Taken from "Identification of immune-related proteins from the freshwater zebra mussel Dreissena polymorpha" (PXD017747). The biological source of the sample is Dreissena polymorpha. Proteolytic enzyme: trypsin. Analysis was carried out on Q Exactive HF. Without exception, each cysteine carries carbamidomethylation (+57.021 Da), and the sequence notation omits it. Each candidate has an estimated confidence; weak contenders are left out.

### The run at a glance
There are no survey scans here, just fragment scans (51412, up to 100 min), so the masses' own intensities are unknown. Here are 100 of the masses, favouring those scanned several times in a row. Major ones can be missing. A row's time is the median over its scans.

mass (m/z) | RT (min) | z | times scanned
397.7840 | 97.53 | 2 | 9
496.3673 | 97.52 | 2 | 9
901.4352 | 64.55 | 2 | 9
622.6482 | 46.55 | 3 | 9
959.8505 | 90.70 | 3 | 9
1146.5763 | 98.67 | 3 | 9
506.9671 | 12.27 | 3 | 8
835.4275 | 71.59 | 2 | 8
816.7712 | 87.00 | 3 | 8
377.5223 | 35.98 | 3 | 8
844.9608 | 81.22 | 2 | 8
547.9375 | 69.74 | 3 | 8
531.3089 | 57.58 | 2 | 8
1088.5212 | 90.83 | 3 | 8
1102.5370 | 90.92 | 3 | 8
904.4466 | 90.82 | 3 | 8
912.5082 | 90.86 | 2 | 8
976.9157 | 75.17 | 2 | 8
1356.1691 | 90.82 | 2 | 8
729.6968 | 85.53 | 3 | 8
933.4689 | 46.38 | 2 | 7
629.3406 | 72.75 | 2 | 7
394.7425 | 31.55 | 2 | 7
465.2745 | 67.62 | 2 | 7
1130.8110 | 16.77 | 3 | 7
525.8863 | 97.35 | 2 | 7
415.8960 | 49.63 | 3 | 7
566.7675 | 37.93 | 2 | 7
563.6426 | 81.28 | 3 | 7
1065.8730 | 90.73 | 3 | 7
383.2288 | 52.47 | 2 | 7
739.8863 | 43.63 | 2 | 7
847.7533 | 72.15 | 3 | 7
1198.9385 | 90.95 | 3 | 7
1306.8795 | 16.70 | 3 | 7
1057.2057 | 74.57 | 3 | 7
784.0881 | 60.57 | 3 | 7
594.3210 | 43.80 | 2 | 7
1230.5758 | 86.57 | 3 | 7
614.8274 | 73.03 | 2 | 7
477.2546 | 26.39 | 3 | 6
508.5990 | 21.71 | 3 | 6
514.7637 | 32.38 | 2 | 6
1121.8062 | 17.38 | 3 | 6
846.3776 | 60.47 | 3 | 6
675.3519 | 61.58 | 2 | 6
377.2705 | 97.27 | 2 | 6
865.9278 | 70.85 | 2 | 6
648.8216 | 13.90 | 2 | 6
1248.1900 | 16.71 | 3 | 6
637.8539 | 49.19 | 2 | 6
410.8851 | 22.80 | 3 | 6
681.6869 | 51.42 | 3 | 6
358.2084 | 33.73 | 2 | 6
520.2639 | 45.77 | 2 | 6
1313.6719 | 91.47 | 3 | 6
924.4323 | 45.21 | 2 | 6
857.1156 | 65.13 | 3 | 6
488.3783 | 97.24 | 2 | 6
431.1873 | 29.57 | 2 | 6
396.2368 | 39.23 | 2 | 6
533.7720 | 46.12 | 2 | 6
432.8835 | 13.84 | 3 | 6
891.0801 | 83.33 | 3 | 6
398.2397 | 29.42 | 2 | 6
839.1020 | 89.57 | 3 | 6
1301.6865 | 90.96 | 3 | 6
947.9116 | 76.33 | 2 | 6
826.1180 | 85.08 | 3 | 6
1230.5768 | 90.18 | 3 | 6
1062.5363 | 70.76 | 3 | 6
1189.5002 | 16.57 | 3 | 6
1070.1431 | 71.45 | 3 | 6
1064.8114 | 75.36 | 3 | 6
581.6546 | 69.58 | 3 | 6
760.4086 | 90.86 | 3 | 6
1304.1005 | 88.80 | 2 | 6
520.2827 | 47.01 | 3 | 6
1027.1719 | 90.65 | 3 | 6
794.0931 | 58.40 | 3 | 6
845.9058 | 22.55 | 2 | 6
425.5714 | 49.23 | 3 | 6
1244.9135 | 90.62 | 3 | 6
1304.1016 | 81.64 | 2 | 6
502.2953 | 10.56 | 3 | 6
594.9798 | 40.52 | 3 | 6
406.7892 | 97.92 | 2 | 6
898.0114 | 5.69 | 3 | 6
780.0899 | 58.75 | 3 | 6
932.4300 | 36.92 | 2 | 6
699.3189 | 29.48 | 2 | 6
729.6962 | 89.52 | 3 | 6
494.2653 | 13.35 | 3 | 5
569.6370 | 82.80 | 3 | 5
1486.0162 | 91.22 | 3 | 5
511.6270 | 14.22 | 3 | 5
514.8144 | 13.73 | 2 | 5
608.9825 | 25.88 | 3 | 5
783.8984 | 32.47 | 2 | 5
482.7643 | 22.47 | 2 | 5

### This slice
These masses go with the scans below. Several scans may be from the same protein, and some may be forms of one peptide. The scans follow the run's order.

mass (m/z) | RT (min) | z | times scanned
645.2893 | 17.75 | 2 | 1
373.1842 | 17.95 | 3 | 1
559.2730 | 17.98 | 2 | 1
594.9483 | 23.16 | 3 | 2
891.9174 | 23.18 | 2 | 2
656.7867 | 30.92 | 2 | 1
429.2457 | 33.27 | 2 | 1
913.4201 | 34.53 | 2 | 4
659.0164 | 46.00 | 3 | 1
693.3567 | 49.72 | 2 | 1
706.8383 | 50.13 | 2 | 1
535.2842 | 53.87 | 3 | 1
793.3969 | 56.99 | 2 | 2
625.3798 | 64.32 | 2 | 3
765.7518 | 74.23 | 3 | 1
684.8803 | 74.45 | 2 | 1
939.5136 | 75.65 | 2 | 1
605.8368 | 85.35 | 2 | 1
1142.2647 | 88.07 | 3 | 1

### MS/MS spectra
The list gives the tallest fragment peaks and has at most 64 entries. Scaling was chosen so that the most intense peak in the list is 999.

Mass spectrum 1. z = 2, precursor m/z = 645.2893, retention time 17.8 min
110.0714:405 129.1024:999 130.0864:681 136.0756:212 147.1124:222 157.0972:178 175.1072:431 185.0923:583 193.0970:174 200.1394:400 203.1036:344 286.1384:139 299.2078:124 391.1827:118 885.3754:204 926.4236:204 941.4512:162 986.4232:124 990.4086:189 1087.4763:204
Annotated peaks: [(129.10, "y1-H2O"), (130.09, "y1-NH3"), (136.08, "Y immonium"), (147.11, "y1"), (175.11, "a2"), (185.09, "b2-H2O"), (203.10, "b2"), (286.14, "b3-H2O"), (391.18, "y3"), (885.38, "y7"), (986.42, "y8"), (1087.48, "y9")]
Assignment: TTTTTETYDEK
Reliability: 0.99

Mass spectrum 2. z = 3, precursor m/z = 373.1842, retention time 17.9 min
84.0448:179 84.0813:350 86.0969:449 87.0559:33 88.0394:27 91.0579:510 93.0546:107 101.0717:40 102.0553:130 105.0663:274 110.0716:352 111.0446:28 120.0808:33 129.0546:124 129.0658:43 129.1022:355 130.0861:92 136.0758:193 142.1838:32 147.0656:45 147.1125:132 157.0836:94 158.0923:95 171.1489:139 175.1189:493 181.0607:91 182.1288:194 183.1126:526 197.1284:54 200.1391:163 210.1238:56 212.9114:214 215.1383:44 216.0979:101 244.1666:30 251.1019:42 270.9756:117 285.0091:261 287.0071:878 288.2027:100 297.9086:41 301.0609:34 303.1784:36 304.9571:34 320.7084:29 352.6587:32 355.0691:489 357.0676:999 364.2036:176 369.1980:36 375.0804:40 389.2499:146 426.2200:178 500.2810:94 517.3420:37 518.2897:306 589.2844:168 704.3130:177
Annotated peaks: [(84.04, "Q-NH3 immonium"), (88.04, "D immonium"), (101.07, "Q immonium"), (110.07, "H immonium"), (136.08, "Y immonium"), (158.09, "y1-NH3"), (175.12, "y1"), (216.10, "b2"), (352.66, "y6^2"), (369.20, "y3"), (426.22, "y4"), (589.28, "y5"), (704.31, "y6")]
Assignment: SQVVDYGHGR
Reliability: 0.99

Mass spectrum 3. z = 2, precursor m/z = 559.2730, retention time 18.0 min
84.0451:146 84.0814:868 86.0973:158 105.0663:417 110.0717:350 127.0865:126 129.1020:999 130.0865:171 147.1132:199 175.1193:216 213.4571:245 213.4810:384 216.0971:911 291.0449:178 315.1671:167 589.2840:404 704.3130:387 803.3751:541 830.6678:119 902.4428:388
Same neutral mass as scan 2, in a different charge state and at about the same time. Shared peaks include that scan's b2, y1, y5 and y6.
Annotated peaks: [(84.05, "Q-NH3 immonium"), (110.07, "H immonium"), (175.12, "y1"), (216.10, "b2"), (315.17, "b3"), (589.28, "y5"), (704.31, "y6"), (803.38, "y7"), (902.44, "y8")]
Assignment: SQVVDYGHGR
Reliability: 0.99

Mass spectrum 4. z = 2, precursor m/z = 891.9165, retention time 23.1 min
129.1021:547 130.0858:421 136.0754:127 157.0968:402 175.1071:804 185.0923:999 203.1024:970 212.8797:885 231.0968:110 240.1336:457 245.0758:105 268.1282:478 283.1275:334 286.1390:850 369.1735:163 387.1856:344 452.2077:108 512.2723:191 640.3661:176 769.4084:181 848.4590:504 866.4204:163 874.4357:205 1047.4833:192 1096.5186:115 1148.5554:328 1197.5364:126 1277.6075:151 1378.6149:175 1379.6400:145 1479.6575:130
Compared with scan 1, this peptide measures about 493.25 Da heavier. Recurring here: scan 1's b2. Moved by the same mass: scan 1's y1 to 640.37 (y5 here), y7 to 1378.61 (y11 here), y8 to 1479.66 (y12 here).
Annotated peaks: [(136.08, "Y immonium"), (175.11, "a2"), (185.09, "b2-H2O"), (203.10, "b2"), (231.10, "int(TE)"), (245.08, "int(DE)"), (283.13, "y2"), (286.14, "b3-H2O"), (387.19, "b4-H2O"), (512.27, "y4"), (640.37, "y5"), (769.41, "y6"), (866.42, "y7-H2O"), (1047.48, "y8"), (1148.56, "y9"), (1277.61, "y10"), (1378.61, "y11"), (1479.66, "y12")]
Assignment: TTTTTETYDEKKTTY
Reliability: 0.99

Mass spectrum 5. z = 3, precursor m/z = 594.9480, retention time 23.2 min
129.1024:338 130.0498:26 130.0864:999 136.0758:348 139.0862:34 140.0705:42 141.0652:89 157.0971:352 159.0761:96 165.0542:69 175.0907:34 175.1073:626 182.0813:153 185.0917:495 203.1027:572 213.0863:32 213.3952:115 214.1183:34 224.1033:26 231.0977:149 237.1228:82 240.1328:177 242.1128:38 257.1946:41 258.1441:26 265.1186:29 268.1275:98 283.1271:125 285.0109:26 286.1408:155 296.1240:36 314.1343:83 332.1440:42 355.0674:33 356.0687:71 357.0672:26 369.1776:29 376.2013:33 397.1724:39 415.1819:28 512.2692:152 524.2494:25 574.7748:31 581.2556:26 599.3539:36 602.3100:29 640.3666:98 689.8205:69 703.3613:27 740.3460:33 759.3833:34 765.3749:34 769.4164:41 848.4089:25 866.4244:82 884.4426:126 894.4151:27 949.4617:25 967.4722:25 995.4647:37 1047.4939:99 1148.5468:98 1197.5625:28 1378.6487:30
The same neutral mass as scan 4, in a different charge state and at about the same time. Recurring here: that scan's b2, y2, y4, y5, y6, y8 and y9.
Annotated peaks: [(136.08, "Y immonium"), (175.11, "a2"), (182.08, "y1"), (185.09, "b2-H2O"), (203.10, "b2"), (213.09, "int(TE-H2O)"), (231.10, "int(TE)"), (240.13, "int(EK-H2O)"), (258.14, "int(EK)"), (265.12, "y2-H2O"), (283.13, "y2"), (286.14, "b3-H2O"), (314.13, "int(TTE-H2O)"), (332.14, "int(TTE)"), (376.20, "y6-H2O^2"), (512.27, "y4"), (524.25, "y8^2"), (574.77, "y9^2"), (640.37, "y5"), (689.82, "y11^2"), (740.35, "y12^2"), (769.42, "y6"), (866.42, "y7-H2O"), (884.44, "y7"), (1047.49, "y8"), (1148.55, "y9"), (1378.65, "y11")]
Assignment: TTTTTETYDEKKTTY
Reliability: 0.99

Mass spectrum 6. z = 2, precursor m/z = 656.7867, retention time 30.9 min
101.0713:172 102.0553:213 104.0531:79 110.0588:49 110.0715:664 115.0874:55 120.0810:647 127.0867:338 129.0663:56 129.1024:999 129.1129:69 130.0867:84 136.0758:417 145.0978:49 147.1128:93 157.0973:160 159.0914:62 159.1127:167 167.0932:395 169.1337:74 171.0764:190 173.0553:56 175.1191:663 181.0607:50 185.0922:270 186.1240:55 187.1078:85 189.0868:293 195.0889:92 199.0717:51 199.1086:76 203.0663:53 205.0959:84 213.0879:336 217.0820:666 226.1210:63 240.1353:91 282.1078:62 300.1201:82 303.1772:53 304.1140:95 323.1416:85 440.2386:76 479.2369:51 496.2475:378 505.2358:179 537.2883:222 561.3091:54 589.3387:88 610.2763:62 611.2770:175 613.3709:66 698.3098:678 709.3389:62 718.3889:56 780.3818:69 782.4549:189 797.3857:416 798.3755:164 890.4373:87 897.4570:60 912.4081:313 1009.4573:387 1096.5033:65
Annotated peaks: [(129.11, "R immonium"), (136.08, "Y immonium"), (175.12, "y1"), (189.09, "a2"), (199.07, "b2-H2O"), (217.08, "b2"), (282.11, "int(DSP-H2O)"), (300.12, "int(DSP)"), (304.11, "b3"), (496.25, "y4"), (505.24, "y9^2"), (611.28, "y5"), (698.31, "y6"), (797.39, "y7"), (912.41, "y8"), (1009.46, "y9"), (1096.50, "y10")]
Assignment: TDSPDVSDTYGR
Reliability: 0.99

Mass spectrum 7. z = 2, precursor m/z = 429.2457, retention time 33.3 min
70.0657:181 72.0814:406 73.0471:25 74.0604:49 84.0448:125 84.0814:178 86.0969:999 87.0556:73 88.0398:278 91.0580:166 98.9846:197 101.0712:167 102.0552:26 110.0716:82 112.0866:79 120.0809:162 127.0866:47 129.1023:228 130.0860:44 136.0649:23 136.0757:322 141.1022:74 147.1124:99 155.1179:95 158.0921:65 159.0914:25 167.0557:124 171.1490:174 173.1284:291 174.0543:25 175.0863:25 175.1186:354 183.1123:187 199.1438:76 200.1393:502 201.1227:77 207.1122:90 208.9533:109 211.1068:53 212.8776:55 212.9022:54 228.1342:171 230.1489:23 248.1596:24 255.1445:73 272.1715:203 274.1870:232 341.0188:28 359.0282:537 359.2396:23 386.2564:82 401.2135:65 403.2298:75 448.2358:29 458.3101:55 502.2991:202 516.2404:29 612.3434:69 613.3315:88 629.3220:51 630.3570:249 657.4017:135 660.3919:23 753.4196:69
Annotated peaks: [(72.08, "V immonium"), (84.04, "E-H2O immonium"), (86.10, "L/I immonium"), (87.06, "a1"), (101.07, "Q immonium"), (102.06, "E immonium"), (112.09, "R-NH3 immonium"), (158.09, "y1-NH3"), (175.12, "y1"), (200.14, "a2"), (211.11, "b2-NH3"), (228.13, "b2"), (274.19, "y2"), (403.23, "y3"), (502.30, "y4"), (612.34, "y5-H2O"), (613.33, "y5-NH3"), (630.36, "y5")]
Assignment: NLQVEVR
Reliability: 0.70
Other candidates: NLQDLVR - 0.15
Another sequence also explains some of the peaks.

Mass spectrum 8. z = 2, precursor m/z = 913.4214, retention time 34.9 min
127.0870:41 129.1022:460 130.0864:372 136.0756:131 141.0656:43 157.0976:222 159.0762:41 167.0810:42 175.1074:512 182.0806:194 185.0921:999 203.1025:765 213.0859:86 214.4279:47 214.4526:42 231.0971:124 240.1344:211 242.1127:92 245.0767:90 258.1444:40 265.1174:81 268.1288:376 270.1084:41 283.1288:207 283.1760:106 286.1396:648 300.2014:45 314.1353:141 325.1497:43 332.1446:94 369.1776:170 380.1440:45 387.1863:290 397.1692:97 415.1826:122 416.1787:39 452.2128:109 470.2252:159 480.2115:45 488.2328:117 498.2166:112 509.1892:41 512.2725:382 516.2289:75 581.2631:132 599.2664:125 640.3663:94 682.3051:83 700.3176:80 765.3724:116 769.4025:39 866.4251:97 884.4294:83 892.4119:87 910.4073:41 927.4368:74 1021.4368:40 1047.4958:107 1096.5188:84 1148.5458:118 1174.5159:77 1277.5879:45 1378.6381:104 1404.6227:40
Annotated peaks: none made
Assignment: no reliable match

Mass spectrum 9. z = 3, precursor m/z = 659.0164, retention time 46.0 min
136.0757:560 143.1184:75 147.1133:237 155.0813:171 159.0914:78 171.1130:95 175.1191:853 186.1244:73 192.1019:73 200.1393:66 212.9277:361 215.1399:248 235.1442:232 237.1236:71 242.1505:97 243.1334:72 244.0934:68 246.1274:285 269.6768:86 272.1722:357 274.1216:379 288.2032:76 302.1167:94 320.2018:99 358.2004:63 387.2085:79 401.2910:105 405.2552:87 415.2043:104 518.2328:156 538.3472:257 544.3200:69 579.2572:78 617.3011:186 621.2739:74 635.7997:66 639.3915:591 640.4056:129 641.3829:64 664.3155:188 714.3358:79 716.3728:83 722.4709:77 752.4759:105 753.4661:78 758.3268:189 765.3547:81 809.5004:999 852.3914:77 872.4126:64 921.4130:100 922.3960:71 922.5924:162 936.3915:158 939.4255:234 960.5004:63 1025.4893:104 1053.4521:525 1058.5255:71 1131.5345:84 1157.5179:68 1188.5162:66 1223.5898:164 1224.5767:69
Annotated peaks: [(136.08, "Y immonium"), (143.12, "int(LG-CO)"), (171.11, "int(LG)"), (175.12, "y1"), (215.14, "int(IT)"), (269.68, "y4^2"), (288.20, "y2"), (320.20, "y5^2"), (401.29, "y3"), (405.26, "y7^2"), (518.23, "b5-NH3"), (538.35, "y4"), (639.39, "y5"), (664.32, "b6"), (752.48, "y6"), (765.35, "b7"), (809.50, "y7"), (852.39, "b8"), (921.41, "b9-H2O"), (922.40, "b9-NH3"), (922.59, "y8"), (939.43, "b9"), (1053.45, "b10")]
Assignment: AGSRYETSSNLGITHLIR
Reliability: 0.99

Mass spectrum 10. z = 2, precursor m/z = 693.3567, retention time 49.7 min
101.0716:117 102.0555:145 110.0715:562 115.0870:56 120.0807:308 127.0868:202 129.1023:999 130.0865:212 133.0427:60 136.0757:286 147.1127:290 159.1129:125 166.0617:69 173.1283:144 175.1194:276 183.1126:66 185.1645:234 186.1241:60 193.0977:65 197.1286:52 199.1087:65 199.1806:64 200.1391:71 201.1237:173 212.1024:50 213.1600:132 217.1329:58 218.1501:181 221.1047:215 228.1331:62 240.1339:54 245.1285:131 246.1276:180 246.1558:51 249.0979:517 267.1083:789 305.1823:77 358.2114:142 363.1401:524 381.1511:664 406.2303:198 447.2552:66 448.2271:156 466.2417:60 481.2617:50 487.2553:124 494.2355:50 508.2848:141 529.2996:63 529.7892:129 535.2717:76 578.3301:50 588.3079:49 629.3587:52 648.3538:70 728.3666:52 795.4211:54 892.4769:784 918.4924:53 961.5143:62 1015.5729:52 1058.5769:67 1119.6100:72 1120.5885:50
Annotated peaks: [(102.06, "a1"), (110.07, "H immonium"), (120.08, "F immonium"), (129.10, "y1-H2O"), (130.09, "y1-NH3"), (147.11, "y1"), (200.14, "y2-H2O"), (201.12, "y2-NH3"), (217.13, "int(PF-CO)"), (218.15, "y2"), (228.13, "int(NI)"), (245.13, "int(PF)"), (249.10, "b2-H2O"), (267.11, "b2"), (305.18, "y3"), (358.21, "int(IPF)"), (363.14, "b3-H2O"), (381.15, "b3"), (406.23, "y4"), (466.24, "a4"), (487.26, "int(PFLE)"), (494.24, "b4"), (535.27, "y5"), (648.35, "y6"), (795.42, "y7"), (892.48, "y8"), (1119.61, "y10")]
Assignment: EHNIPFLETSAK
Reliability: 0.99

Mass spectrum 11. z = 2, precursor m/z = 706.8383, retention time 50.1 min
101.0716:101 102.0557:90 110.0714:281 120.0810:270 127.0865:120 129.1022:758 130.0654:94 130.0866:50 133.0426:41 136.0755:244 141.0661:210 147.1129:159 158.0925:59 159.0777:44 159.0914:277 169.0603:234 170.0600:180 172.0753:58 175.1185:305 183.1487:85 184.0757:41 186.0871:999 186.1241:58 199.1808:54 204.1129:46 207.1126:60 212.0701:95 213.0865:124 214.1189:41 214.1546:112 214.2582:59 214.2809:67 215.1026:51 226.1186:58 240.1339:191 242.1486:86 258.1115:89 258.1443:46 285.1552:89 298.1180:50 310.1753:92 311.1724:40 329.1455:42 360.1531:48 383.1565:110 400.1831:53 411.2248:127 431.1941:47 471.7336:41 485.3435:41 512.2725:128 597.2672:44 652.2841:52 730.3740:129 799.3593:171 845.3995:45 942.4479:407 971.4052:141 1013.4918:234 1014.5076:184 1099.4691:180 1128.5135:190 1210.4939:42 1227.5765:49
Annotated peaks: [(120.08, "F immonium"), (129.10, "y1-H2O"), (130.09, "y1-NH3"), (136.08, "Y immonium"), (147.11, "y1"), (158.09, "a2"), (169.06, "b2-NH3"), (186.09, "b2"), (186.12, "int(NV-CO)"), (213.09, "int(PD)"), (214.12, "int(NV)"), (215.10, "int(VD)"), (285.16, "b3"), (310.18, "y2"), (329.15, "int(NVD)"), (360.15, "int(PDF)"), (383.16, "b4-NH3"), (400.18, "b4"), (411.22, "y3"), (431.19, "int(APDF)"), (471.73, "y8^2"), (512.27, "y4"), (730.37, "y6"), (845.40, "y7"), (942.45, "y8"), (1013.49, "y9"), (1128.51, "y10"), (1227.58, "y11")]
Assignment: ANVDAPDFATTYK
Reliability: 0.99

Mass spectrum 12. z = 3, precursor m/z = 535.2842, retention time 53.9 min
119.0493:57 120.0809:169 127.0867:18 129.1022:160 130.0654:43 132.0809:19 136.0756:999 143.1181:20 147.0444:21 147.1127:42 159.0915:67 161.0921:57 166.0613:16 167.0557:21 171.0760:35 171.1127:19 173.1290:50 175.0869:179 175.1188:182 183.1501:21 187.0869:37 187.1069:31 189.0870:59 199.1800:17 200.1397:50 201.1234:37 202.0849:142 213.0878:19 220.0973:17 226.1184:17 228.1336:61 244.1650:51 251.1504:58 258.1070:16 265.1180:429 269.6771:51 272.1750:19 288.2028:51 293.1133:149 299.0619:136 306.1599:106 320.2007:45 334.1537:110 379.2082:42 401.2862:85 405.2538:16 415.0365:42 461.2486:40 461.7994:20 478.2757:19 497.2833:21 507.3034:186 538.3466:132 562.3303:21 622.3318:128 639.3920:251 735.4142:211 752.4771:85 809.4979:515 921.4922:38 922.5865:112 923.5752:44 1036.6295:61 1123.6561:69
Against scan 9, this peptide measures about 371.20 Da lighter. Recurring here: scan 9's y4, y4^2, y5, y5^2, y6, y7, y7^2 and y8. Moved by the same mass: scan 9's b6 to 293.11 (b2 here).
Annotated peaks: [(136.08, "Y immonium"), (143.12, "int(LG-CO)"), (161.09, "int(TS-CO)"), (171.08, "int(TS-H2O)"), (171.11, "int(LG)"), (175.12, "y1"), (189.09, "int(TS)"), (200.14, "int(NL-CO)"), (228.13, "int(NL)"), (251.15, "int(HL)"), (265.12, "a2"), (269.68, "y4^2"), (288.20, "y2"), (293.11, "b2"), (320.20, "y5^2"), (401.29, "y3"), (405.25, "y7^2"), (461.80, "y8^2"), (538.35, "y4"), (562.33, "y10^2"), (639.39, "y5"), (752.48, "y6"), (809.50, "y7"), (922.59, "y8"), (1036.63, "y9"), (1123.66, "y10")]
Assignment: YETSSNLGITHLIR
Reliability: 0.99

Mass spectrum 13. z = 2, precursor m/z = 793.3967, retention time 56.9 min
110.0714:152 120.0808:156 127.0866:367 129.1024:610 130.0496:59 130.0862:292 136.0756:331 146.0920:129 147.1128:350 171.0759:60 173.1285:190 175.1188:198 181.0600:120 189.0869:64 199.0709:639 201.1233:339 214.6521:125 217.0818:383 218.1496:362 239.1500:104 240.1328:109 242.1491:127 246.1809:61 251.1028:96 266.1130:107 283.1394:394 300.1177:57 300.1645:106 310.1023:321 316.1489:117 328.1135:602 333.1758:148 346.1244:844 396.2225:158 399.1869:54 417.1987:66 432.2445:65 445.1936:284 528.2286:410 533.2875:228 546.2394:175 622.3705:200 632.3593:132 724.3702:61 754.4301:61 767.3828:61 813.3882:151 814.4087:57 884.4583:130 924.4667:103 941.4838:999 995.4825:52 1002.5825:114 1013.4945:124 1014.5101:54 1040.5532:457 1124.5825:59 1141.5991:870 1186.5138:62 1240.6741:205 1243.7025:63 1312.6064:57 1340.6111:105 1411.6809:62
Annotated peaks: [(120.08, "F immonium"), (129.10, "y1-H2O"), (130.05, "b1"), (130.09, "y1-NH3"), (136.08, "Y immonium"), (147.11, "y1"), (173.13, "int(VT-CO)"), (189.09, "a2"), (199.07, "b2-H2O"), (201.12, "int(VT)"), (217.08, "b2"), (246.18, "y2"), (316.15, "int(SEV)"), (328.11, "b3-H2O"), (346.12, "b3"), (417.20, "a4"), (445.19, "b4"), (528.23, "b5-H2O"), (546.24, "b5"), (622.37, "y5"), (884.46, "y7"), (941.48, "y8"), (1040.55, "y9"), (1124.58, "y10-NH3"), (1141.60, "y10"), (1240.67, "y11"), (1340.61, "b12")]
Assignment: [Acetyl]-SSEVTVGFDRGYVK
Reliability: 0.99

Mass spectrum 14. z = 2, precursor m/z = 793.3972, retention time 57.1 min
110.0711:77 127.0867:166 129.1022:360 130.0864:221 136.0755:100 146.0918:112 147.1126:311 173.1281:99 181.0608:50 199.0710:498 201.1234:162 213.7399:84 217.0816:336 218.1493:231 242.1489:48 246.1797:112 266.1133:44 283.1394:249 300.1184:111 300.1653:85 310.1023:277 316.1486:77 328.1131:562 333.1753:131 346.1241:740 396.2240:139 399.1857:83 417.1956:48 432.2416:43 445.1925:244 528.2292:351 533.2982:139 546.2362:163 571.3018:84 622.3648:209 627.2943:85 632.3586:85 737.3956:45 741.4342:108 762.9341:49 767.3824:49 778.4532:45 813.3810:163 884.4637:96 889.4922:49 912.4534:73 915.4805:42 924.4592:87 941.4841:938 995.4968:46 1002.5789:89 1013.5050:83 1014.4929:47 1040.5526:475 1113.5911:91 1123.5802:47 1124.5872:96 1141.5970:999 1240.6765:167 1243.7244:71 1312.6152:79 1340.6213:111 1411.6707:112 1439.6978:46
Same precursor as scan 13 and at about the same time. Recurring here: scan 13's y1, y2, y5, y7, y8, y9, y10 and y11.
Annotated peaks: [(129.10, "y1-H2O"), (130.09, "y1-NH3"), (136.08, "Y immonium"), (147.11, "y1"), (173.13, "int(VT-CO)"), (199.07, "b2-H2O"), (201.12, "int(VT)"), (217.08, "b2"), (246.18, "y2"), (316.15, "int(SEV)"), (328.11, "b3-H2O"), (346.12, "b3"), (417.20, "a4"), (445.19, "b4"), (528.23, "b5-H2O"), (546.24, "b5"), (571.30, "y10^2"), (622.36, "y5"), (627.29, "b6-H2O"), (737.40, "y6"), (884.46, "y7"), (924.46, "y8-NH3"), (941.48, "y8"), (1040.55, "y9"), (1123.58, "y10-H2O"), (1124.59, "y10-NH3"), (1141.60, "y10"), (1240.68, "y11"), (1312.62, "a12"), (1340.62, "b12"), (1439.70, "b13")]
Assignment: [Acetyl]-SSEVTVGFDRGYVK
Reliability: 0.99

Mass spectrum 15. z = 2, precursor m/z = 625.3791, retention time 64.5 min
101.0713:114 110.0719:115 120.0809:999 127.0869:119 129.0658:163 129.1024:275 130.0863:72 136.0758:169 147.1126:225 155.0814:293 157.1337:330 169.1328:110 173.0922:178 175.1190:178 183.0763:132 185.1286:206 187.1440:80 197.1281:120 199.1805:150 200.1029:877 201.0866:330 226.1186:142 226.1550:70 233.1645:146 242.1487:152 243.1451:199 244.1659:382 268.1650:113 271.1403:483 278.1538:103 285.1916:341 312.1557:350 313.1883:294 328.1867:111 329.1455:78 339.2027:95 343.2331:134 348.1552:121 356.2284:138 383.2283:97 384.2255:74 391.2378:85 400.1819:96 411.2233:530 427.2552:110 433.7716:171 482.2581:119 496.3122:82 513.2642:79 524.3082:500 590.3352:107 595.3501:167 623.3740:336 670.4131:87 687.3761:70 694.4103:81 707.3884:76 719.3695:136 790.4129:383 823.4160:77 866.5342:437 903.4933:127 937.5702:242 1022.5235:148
Annotated peaks: [(101.07, "a2"), (129.07, "b2"), (129.10, "y1-H2O"), (130.09, "y1-NH3"), (147.11, "y1"), (200.10, "b3"), (226.16, "y2-H2O"), (242.15, "int(GAI)"), (244.17, "y2"), (268.17, "int(APV)"), (285.19, "a4"), (312.16, "int(PVD)"), (313.19, "b4"), (328.19, "int(DVI)"), (343.23, "y3"), (356.23, "a5"), (384.23, "b5"), (411.22, "int(PVDV)"), (427.26, "int(VDVI)"), (433.77, "y8^2"), (524.31, "int(PVDVI)"), (623.37, "int(PVDVIV)"), (670.41, "y6"), (866.53, "y8"), (937.57, "y9")]
Assignment: AGAIAPVDVIVPK
Reliability: 0.99
Probably co-isolated: EAFLAEAQIMK (2+), giving b2 201.09, y2 278.15, b3 348.16, y3 391.24, y5 590.34, y7 790.41, y8 903.49

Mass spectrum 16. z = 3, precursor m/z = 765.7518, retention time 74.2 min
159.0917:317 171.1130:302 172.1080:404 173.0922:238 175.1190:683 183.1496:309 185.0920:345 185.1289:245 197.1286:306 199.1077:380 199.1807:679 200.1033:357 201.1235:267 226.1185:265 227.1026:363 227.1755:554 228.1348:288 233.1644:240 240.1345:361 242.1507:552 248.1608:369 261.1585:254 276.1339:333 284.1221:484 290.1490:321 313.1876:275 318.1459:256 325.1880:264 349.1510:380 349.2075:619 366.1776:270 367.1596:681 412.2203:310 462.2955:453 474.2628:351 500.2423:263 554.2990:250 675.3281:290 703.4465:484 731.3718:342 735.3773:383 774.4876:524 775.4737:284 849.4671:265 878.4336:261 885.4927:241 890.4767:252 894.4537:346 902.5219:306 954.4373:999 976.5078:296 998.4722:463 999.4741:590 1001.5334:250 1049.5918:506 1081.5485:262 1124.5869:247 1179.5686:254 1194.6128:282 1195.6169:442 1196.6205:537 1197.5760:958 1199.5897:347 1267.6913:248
Annotated peaks: [(172.11, "a2"), (200.10, "b2"), (248.16, "y2"), (284.12, "b3-NH3"), (313.19, "int(QAL)"), (349.21, "y3"), (366.18, "int(AFF)"), (412.22, "int(GPEK)"), (462.30, "y4"), (554.30, "b6-H2O"), (703.45, "y6"), (885.49, "y8-NH3"), (890.48, "y16^2"), (902.52, "y8"), (1049.59, "y9"), (1081.55, "b11-NH3"), (1267.69, "y11")]
Assignment: QATTLGPEKTAFFQALQITTK via the M+1 peak
Reliability: 0.90

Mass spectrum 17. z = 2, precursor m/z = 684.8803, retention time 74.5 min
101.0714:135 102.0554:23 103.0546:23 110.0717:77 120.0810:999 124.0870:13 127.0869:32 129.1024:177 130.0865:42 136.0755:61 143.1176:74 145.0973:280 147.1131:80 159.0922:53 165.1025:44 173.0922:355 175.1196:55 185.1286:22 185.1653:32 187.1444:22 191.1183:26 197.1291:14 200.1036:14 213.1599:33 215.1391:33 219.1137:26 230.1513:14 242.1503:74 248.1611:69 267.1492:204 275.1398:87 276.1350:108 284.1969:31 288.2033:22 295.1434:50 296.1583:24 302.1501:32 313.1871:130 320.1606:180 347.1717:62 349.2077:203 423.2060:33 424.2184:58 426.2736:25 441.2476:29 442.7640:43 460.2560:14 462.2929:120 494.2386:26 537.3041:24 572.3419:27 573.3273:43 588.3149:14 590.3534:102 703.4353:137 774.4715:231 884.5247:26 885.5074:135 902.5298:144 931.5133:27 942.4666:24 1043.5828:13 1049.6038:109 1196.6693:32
Annotated peaks: [(101.07, "Q immonium"), (120.08, "F immonium"), (129.10, "y1-H2O"), (130.09, "y1-NH3"), (145.10, "a2"), (147.11, "y1"), (173.09, "b2"), (185.13, "int(AL)"), (187.14, "int(IT-CO)"), (191.12, "int(AF-CO)"), (197.13, "int(IT-H2O)"), (200.10, "int(QA)"), (215.14, "int(IT)"), (219.11, "int(AF)"), (230.15, "y2-H2O"), (242.15, "int(LQ)"), (248.16, "y2"), (267.15, "int(FF-CO)"), (276.14, "int(FQ)"), (295.14, "int(FF)"), (302.15, "b3-H2O"), (313.19, "int(QAL)"), (320.16, "b3"), (347.17, "int(FQA)"), (349.21, "y3"), (423.21, "int(FFQ)"), (426.27, "int(ALQI)"), (441.25, "int(QALQ)"), (442.76, "y8-H2O^2"), (460.26, "int(FQAL)"), (462.29, "y4"), (494.24, "int(AFFQ)"), (572.34, "y5-H2O"), (573.33, "y5-NH3"), (590.35, "y5"), (703.44, "y6"), (774.47, "y7"), (884.52, "y8-H2O"), (885.51, "y8-NH3"), (902.53, "y8"), (1049.60, "y9"), (1196.67, "y10")]
Assignment: TAFFQALQITTK
Reliability: 0.99

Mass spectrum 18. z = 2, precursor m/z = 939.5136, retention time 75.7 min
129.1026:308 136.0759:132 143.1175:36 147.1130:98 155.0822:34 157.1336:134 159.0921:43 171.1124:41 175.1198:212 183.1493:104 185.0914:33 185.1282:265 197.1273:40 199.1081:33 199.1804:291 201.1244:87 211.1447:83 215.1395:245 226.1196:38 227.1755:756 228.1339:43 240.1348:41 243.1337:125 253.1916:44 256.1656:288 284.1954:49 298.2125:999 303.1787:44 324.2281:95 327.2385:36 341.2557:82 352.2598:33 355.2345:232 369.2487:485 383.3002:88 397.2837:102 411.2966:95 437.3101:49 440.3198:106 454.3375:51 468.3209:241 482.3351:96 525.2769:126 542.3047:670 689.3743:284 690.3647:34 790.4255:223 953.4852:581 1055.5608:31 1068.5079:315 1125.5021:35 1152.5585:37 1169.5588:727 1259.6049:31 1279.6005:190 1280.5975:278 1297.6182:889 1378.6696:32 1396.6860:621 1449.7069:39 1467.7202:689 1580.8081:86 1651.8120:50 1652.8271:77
Annotated peaks: [(136.08, "Y immonium"), (143.12, "int(AV-CO)"), (157.13, "int(LA-CO)"), (171.11, "int(AV)"), (175.12, "y1"), (185.13, "int(LA)"), (199.18, "a2"), (227.18, "b2"), (228.13, "int(VQ)"), (240.13, "int(PAA)"), (256.17, "int(AIA)"), (284.20, "int(IAV)"), (298.21, "b3"), (303.18, "y2"), (355.23, "int(AIAV)"), (369.25, "int(LAIA)"), (383.30, "a4"), (411.30, "b4"), (454.34, "a5"), (482.34, "b5"), (525.28, "y5-NH3"), (542.30, "y5"), (689.37, "y6"), (790.43, "y7"), (953.49, "y8"), (1068.51, "y9"), (1169.56, "y10"), (1279.60, "y11-H2O"), (1280.60, "y11-NH3"), (1297.62, "y11"), (1378.67, "y12-H2O"), (1396.69, "y12"), (1449.71, "y13-H2O"), (1467.72, "y13"), (1580.81, "y14")]
Assignment: LLAIAVQTDYTFPAAQR
Reliability: 0.99

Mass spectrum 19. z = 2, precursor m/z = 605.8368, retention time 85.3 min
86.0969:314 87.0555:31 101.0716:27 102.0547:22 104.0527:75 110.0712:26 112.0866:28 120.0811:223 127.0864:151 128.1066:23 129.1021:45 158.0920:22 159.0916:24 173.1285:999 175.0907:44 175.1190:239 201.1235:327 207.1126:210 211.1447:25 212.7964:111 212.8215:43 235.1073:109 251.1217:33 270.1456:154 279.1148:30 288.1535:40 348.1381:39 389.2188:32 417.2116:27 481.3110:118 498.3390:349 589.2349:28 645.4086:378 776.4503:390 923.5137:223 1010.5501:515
Annotated peaks: [(86.10, "L/I immonium"), (104.05, "M immonium"), (112.09, "R-NH3 immonium"), (120.08, "F immonium"), (158.09, "y1-NH3"), (173.13, "a2"), (175.12, "y1"), (201.12, "b2"), (207.11, "int(SF-CO)"), (211.14, "int(PL)"), (235.11, "int(SF)"), (251.12, "int(FM-CO)"), (270.15, "b3-H2O"), (279.11, "int(FM)"), (288.15, "b3"), (417.21, "b4-H2O"), (481.31, "y4-NH3"), (498.34, "y4"), (645.41, "y5"), (776.45, "y6"), (923.51, "y7"), (1010.55, "y8")]
Assignment: SLSFMFPLLR
Reliability: 0.99

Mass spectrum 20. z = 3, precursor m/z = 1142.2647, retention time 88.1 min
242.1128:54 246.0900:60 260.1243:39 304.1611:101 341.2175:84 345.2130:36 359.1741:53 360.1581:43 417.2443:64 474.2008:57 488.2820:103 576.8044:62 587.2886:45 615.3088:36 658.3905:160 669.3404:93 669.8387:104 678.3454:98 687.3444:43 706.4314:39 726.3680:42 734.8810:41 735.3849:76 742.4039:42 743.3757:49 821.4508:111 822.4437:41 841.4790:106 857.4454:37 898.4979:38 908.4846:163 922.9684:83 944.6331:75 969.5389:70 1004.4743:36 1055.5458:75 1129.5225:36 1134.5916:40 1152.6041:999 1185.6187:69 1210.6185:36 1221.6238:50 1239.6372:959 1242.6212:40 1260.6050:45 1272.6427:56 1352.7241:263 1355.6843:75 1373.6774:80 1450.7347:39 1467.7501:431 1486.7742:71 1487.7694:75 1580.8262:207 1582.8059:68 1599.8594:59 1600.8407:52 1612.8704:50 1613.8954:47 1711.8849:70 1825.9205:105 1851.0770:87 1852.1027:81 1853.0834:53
Annotated peaks: [(246.09, "int(NM)"), (304.16, "y2"), (341.22, "b3"), (359.17, "int(LNM)"), (360.16, "int(MLD)"), (417.24, "y3"), (474.20, "int(NMLD)"), (488.28, "y4"), (576.80, "y10^2"), (658.39, "y6"), (678.35, "b14-H2O^2"), (687.34, "b14^2"), (734.88, "b15-H2O^2"), (735.38, "b15-NH3^2"), (742.40, "b7"), (821.45, "y7"), (841.48, "b8"), (857.45, "b17^2"), (898.50, "b9"), (908.48, "y8"), (922.97, "b18^2"), (969.54, "b10"), (1055.55, "y9"), (1134.59, "y10-H2O"), (1152.60, "y10"), (1185.62, "b12"), (1221.62, "y11-H2O"), (1239.64, "y11"), (1272.64, "b13"), (1352.72, "y12"), (1355.68, "b14-H2O"), (1373.68, "b14"), (1450.73, "y13-NH3"), (1467.75, "y13"), (1486.77, "b15"), (1487.77, "b15+i"), (1580.83, "y14"), (1599.86, "b16"), (1711.88, "y15"), (1825.92, "y16")]
Assignment: LINTGDKVGASESTLLNMLDISPFSYGLAIER
Reliability: 0.99

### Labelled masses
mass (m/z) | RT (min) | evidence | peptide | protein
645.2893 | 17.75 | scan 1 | TTTTTETYDEK | MARVEL domain-containing protein (A0A9D3Z5A5)
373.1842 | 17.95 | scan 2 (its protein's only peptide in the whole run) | SQVVDYGHGR | WW domain-containing protein (A0A9D4MIG9) (rests on one peptide)
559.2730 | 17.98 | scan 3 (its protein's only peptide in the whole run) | SQVVDYGHGR | WW domain-containing protein (A0A9D4MIG9) (rests on one peptide)
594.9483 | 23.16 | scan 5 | TTTTTETYDEKKTTY | MARVEL domain-containing protein (A0A9D3Z5A5)
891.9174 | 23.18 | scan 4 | TTTTTETYDEKKTTY | MARVEL domain-containing protein (A0A9D3Z5A5)
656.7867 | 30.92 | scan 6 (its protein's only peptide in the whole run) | TDSPDVSDTYGR | Uncharacterized protein (A0A9D4F979) (rests on one peptide)
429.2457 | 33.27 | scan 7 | NLQVEVR (uncertain) | Chorein N-terminal domain-containing protein (A0A9D4LYH3), if the peptide is right
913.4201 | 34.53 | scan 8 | unlabelled | -
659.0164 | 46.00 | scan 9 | AGSRYETSSNLGITHLIR | Peptidase M16 N-terminal domain-containing protein (A0A9D4LU38)
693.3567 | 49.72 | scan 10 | EHNIPFLETSAK | Ras-related protein Rab-10 (A0A9D4BHC5)
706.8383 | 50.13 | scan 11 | ANVDAPDFATTYK | Chorein N-terminal domain-containing protein (A0A9D4LYH3)
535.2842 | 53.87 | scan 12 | YETSSNLGITHLIR | Peptidase M16 N-terminal domain-containing protein (A0A9D4LU38)
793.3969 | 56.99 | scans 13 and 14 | [Acetyl]-SSEVTVGFDRGYVK | MARVEL domain-containing protein (A0A9D3Z5A5)
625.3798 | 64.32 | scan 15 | AGAIAPVDVIVPK | Large ribosomal subunit protein uL10 (A0A9D4HDA6)
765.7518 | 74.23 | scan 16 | QATTLGPEKTAFFQALQITTK via the M+1 peak | Large ribosomal subunit protein uL10 (A0A9D4HDA6)
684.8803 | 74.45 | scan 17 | TAFFQALQITTK | Large ribosomal subunit protein uL10 (A0A9D4HDA6)
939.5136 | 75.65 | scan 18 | LLAIAVQTDYTFPAAQR | Large ribosomal subunit protein uL10 (A0A9D4HDA6)
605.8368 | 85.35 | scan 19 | SLSFMFPLLR | MI domain-containing protein (A0A9D4S073)
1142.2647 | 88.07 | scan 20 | LINTGDKVGASESTLLNMLDISPFSYGLAIER | Large ribosomal subunit protein uL10 (A0A9D4HDA6)

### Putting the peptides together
- Scans 1, 4, 5, 13 and 14: 3 peptides of MARVEL domain-containing protein (DPMN_070540, A0A9D3Z5A5). These scans cover residues 2-15 and 151-165 of its 165 residues.
- Scans 9 and 12: 2 peptides of Peptidase M16 N-terminal domain-containing protein (DPMN_026817, A0A9D4LU38). These scans cover residues 66-83 of its 175 residues.
- Scans 15, 16, 17, 18 and 20: 5 peptides of Large ribosomal subunit protein uL10 (DPMN_073037, A0A9D4HDA6). These scans cover residues 26-59, 73-104 and 161-177 of its 183 residues.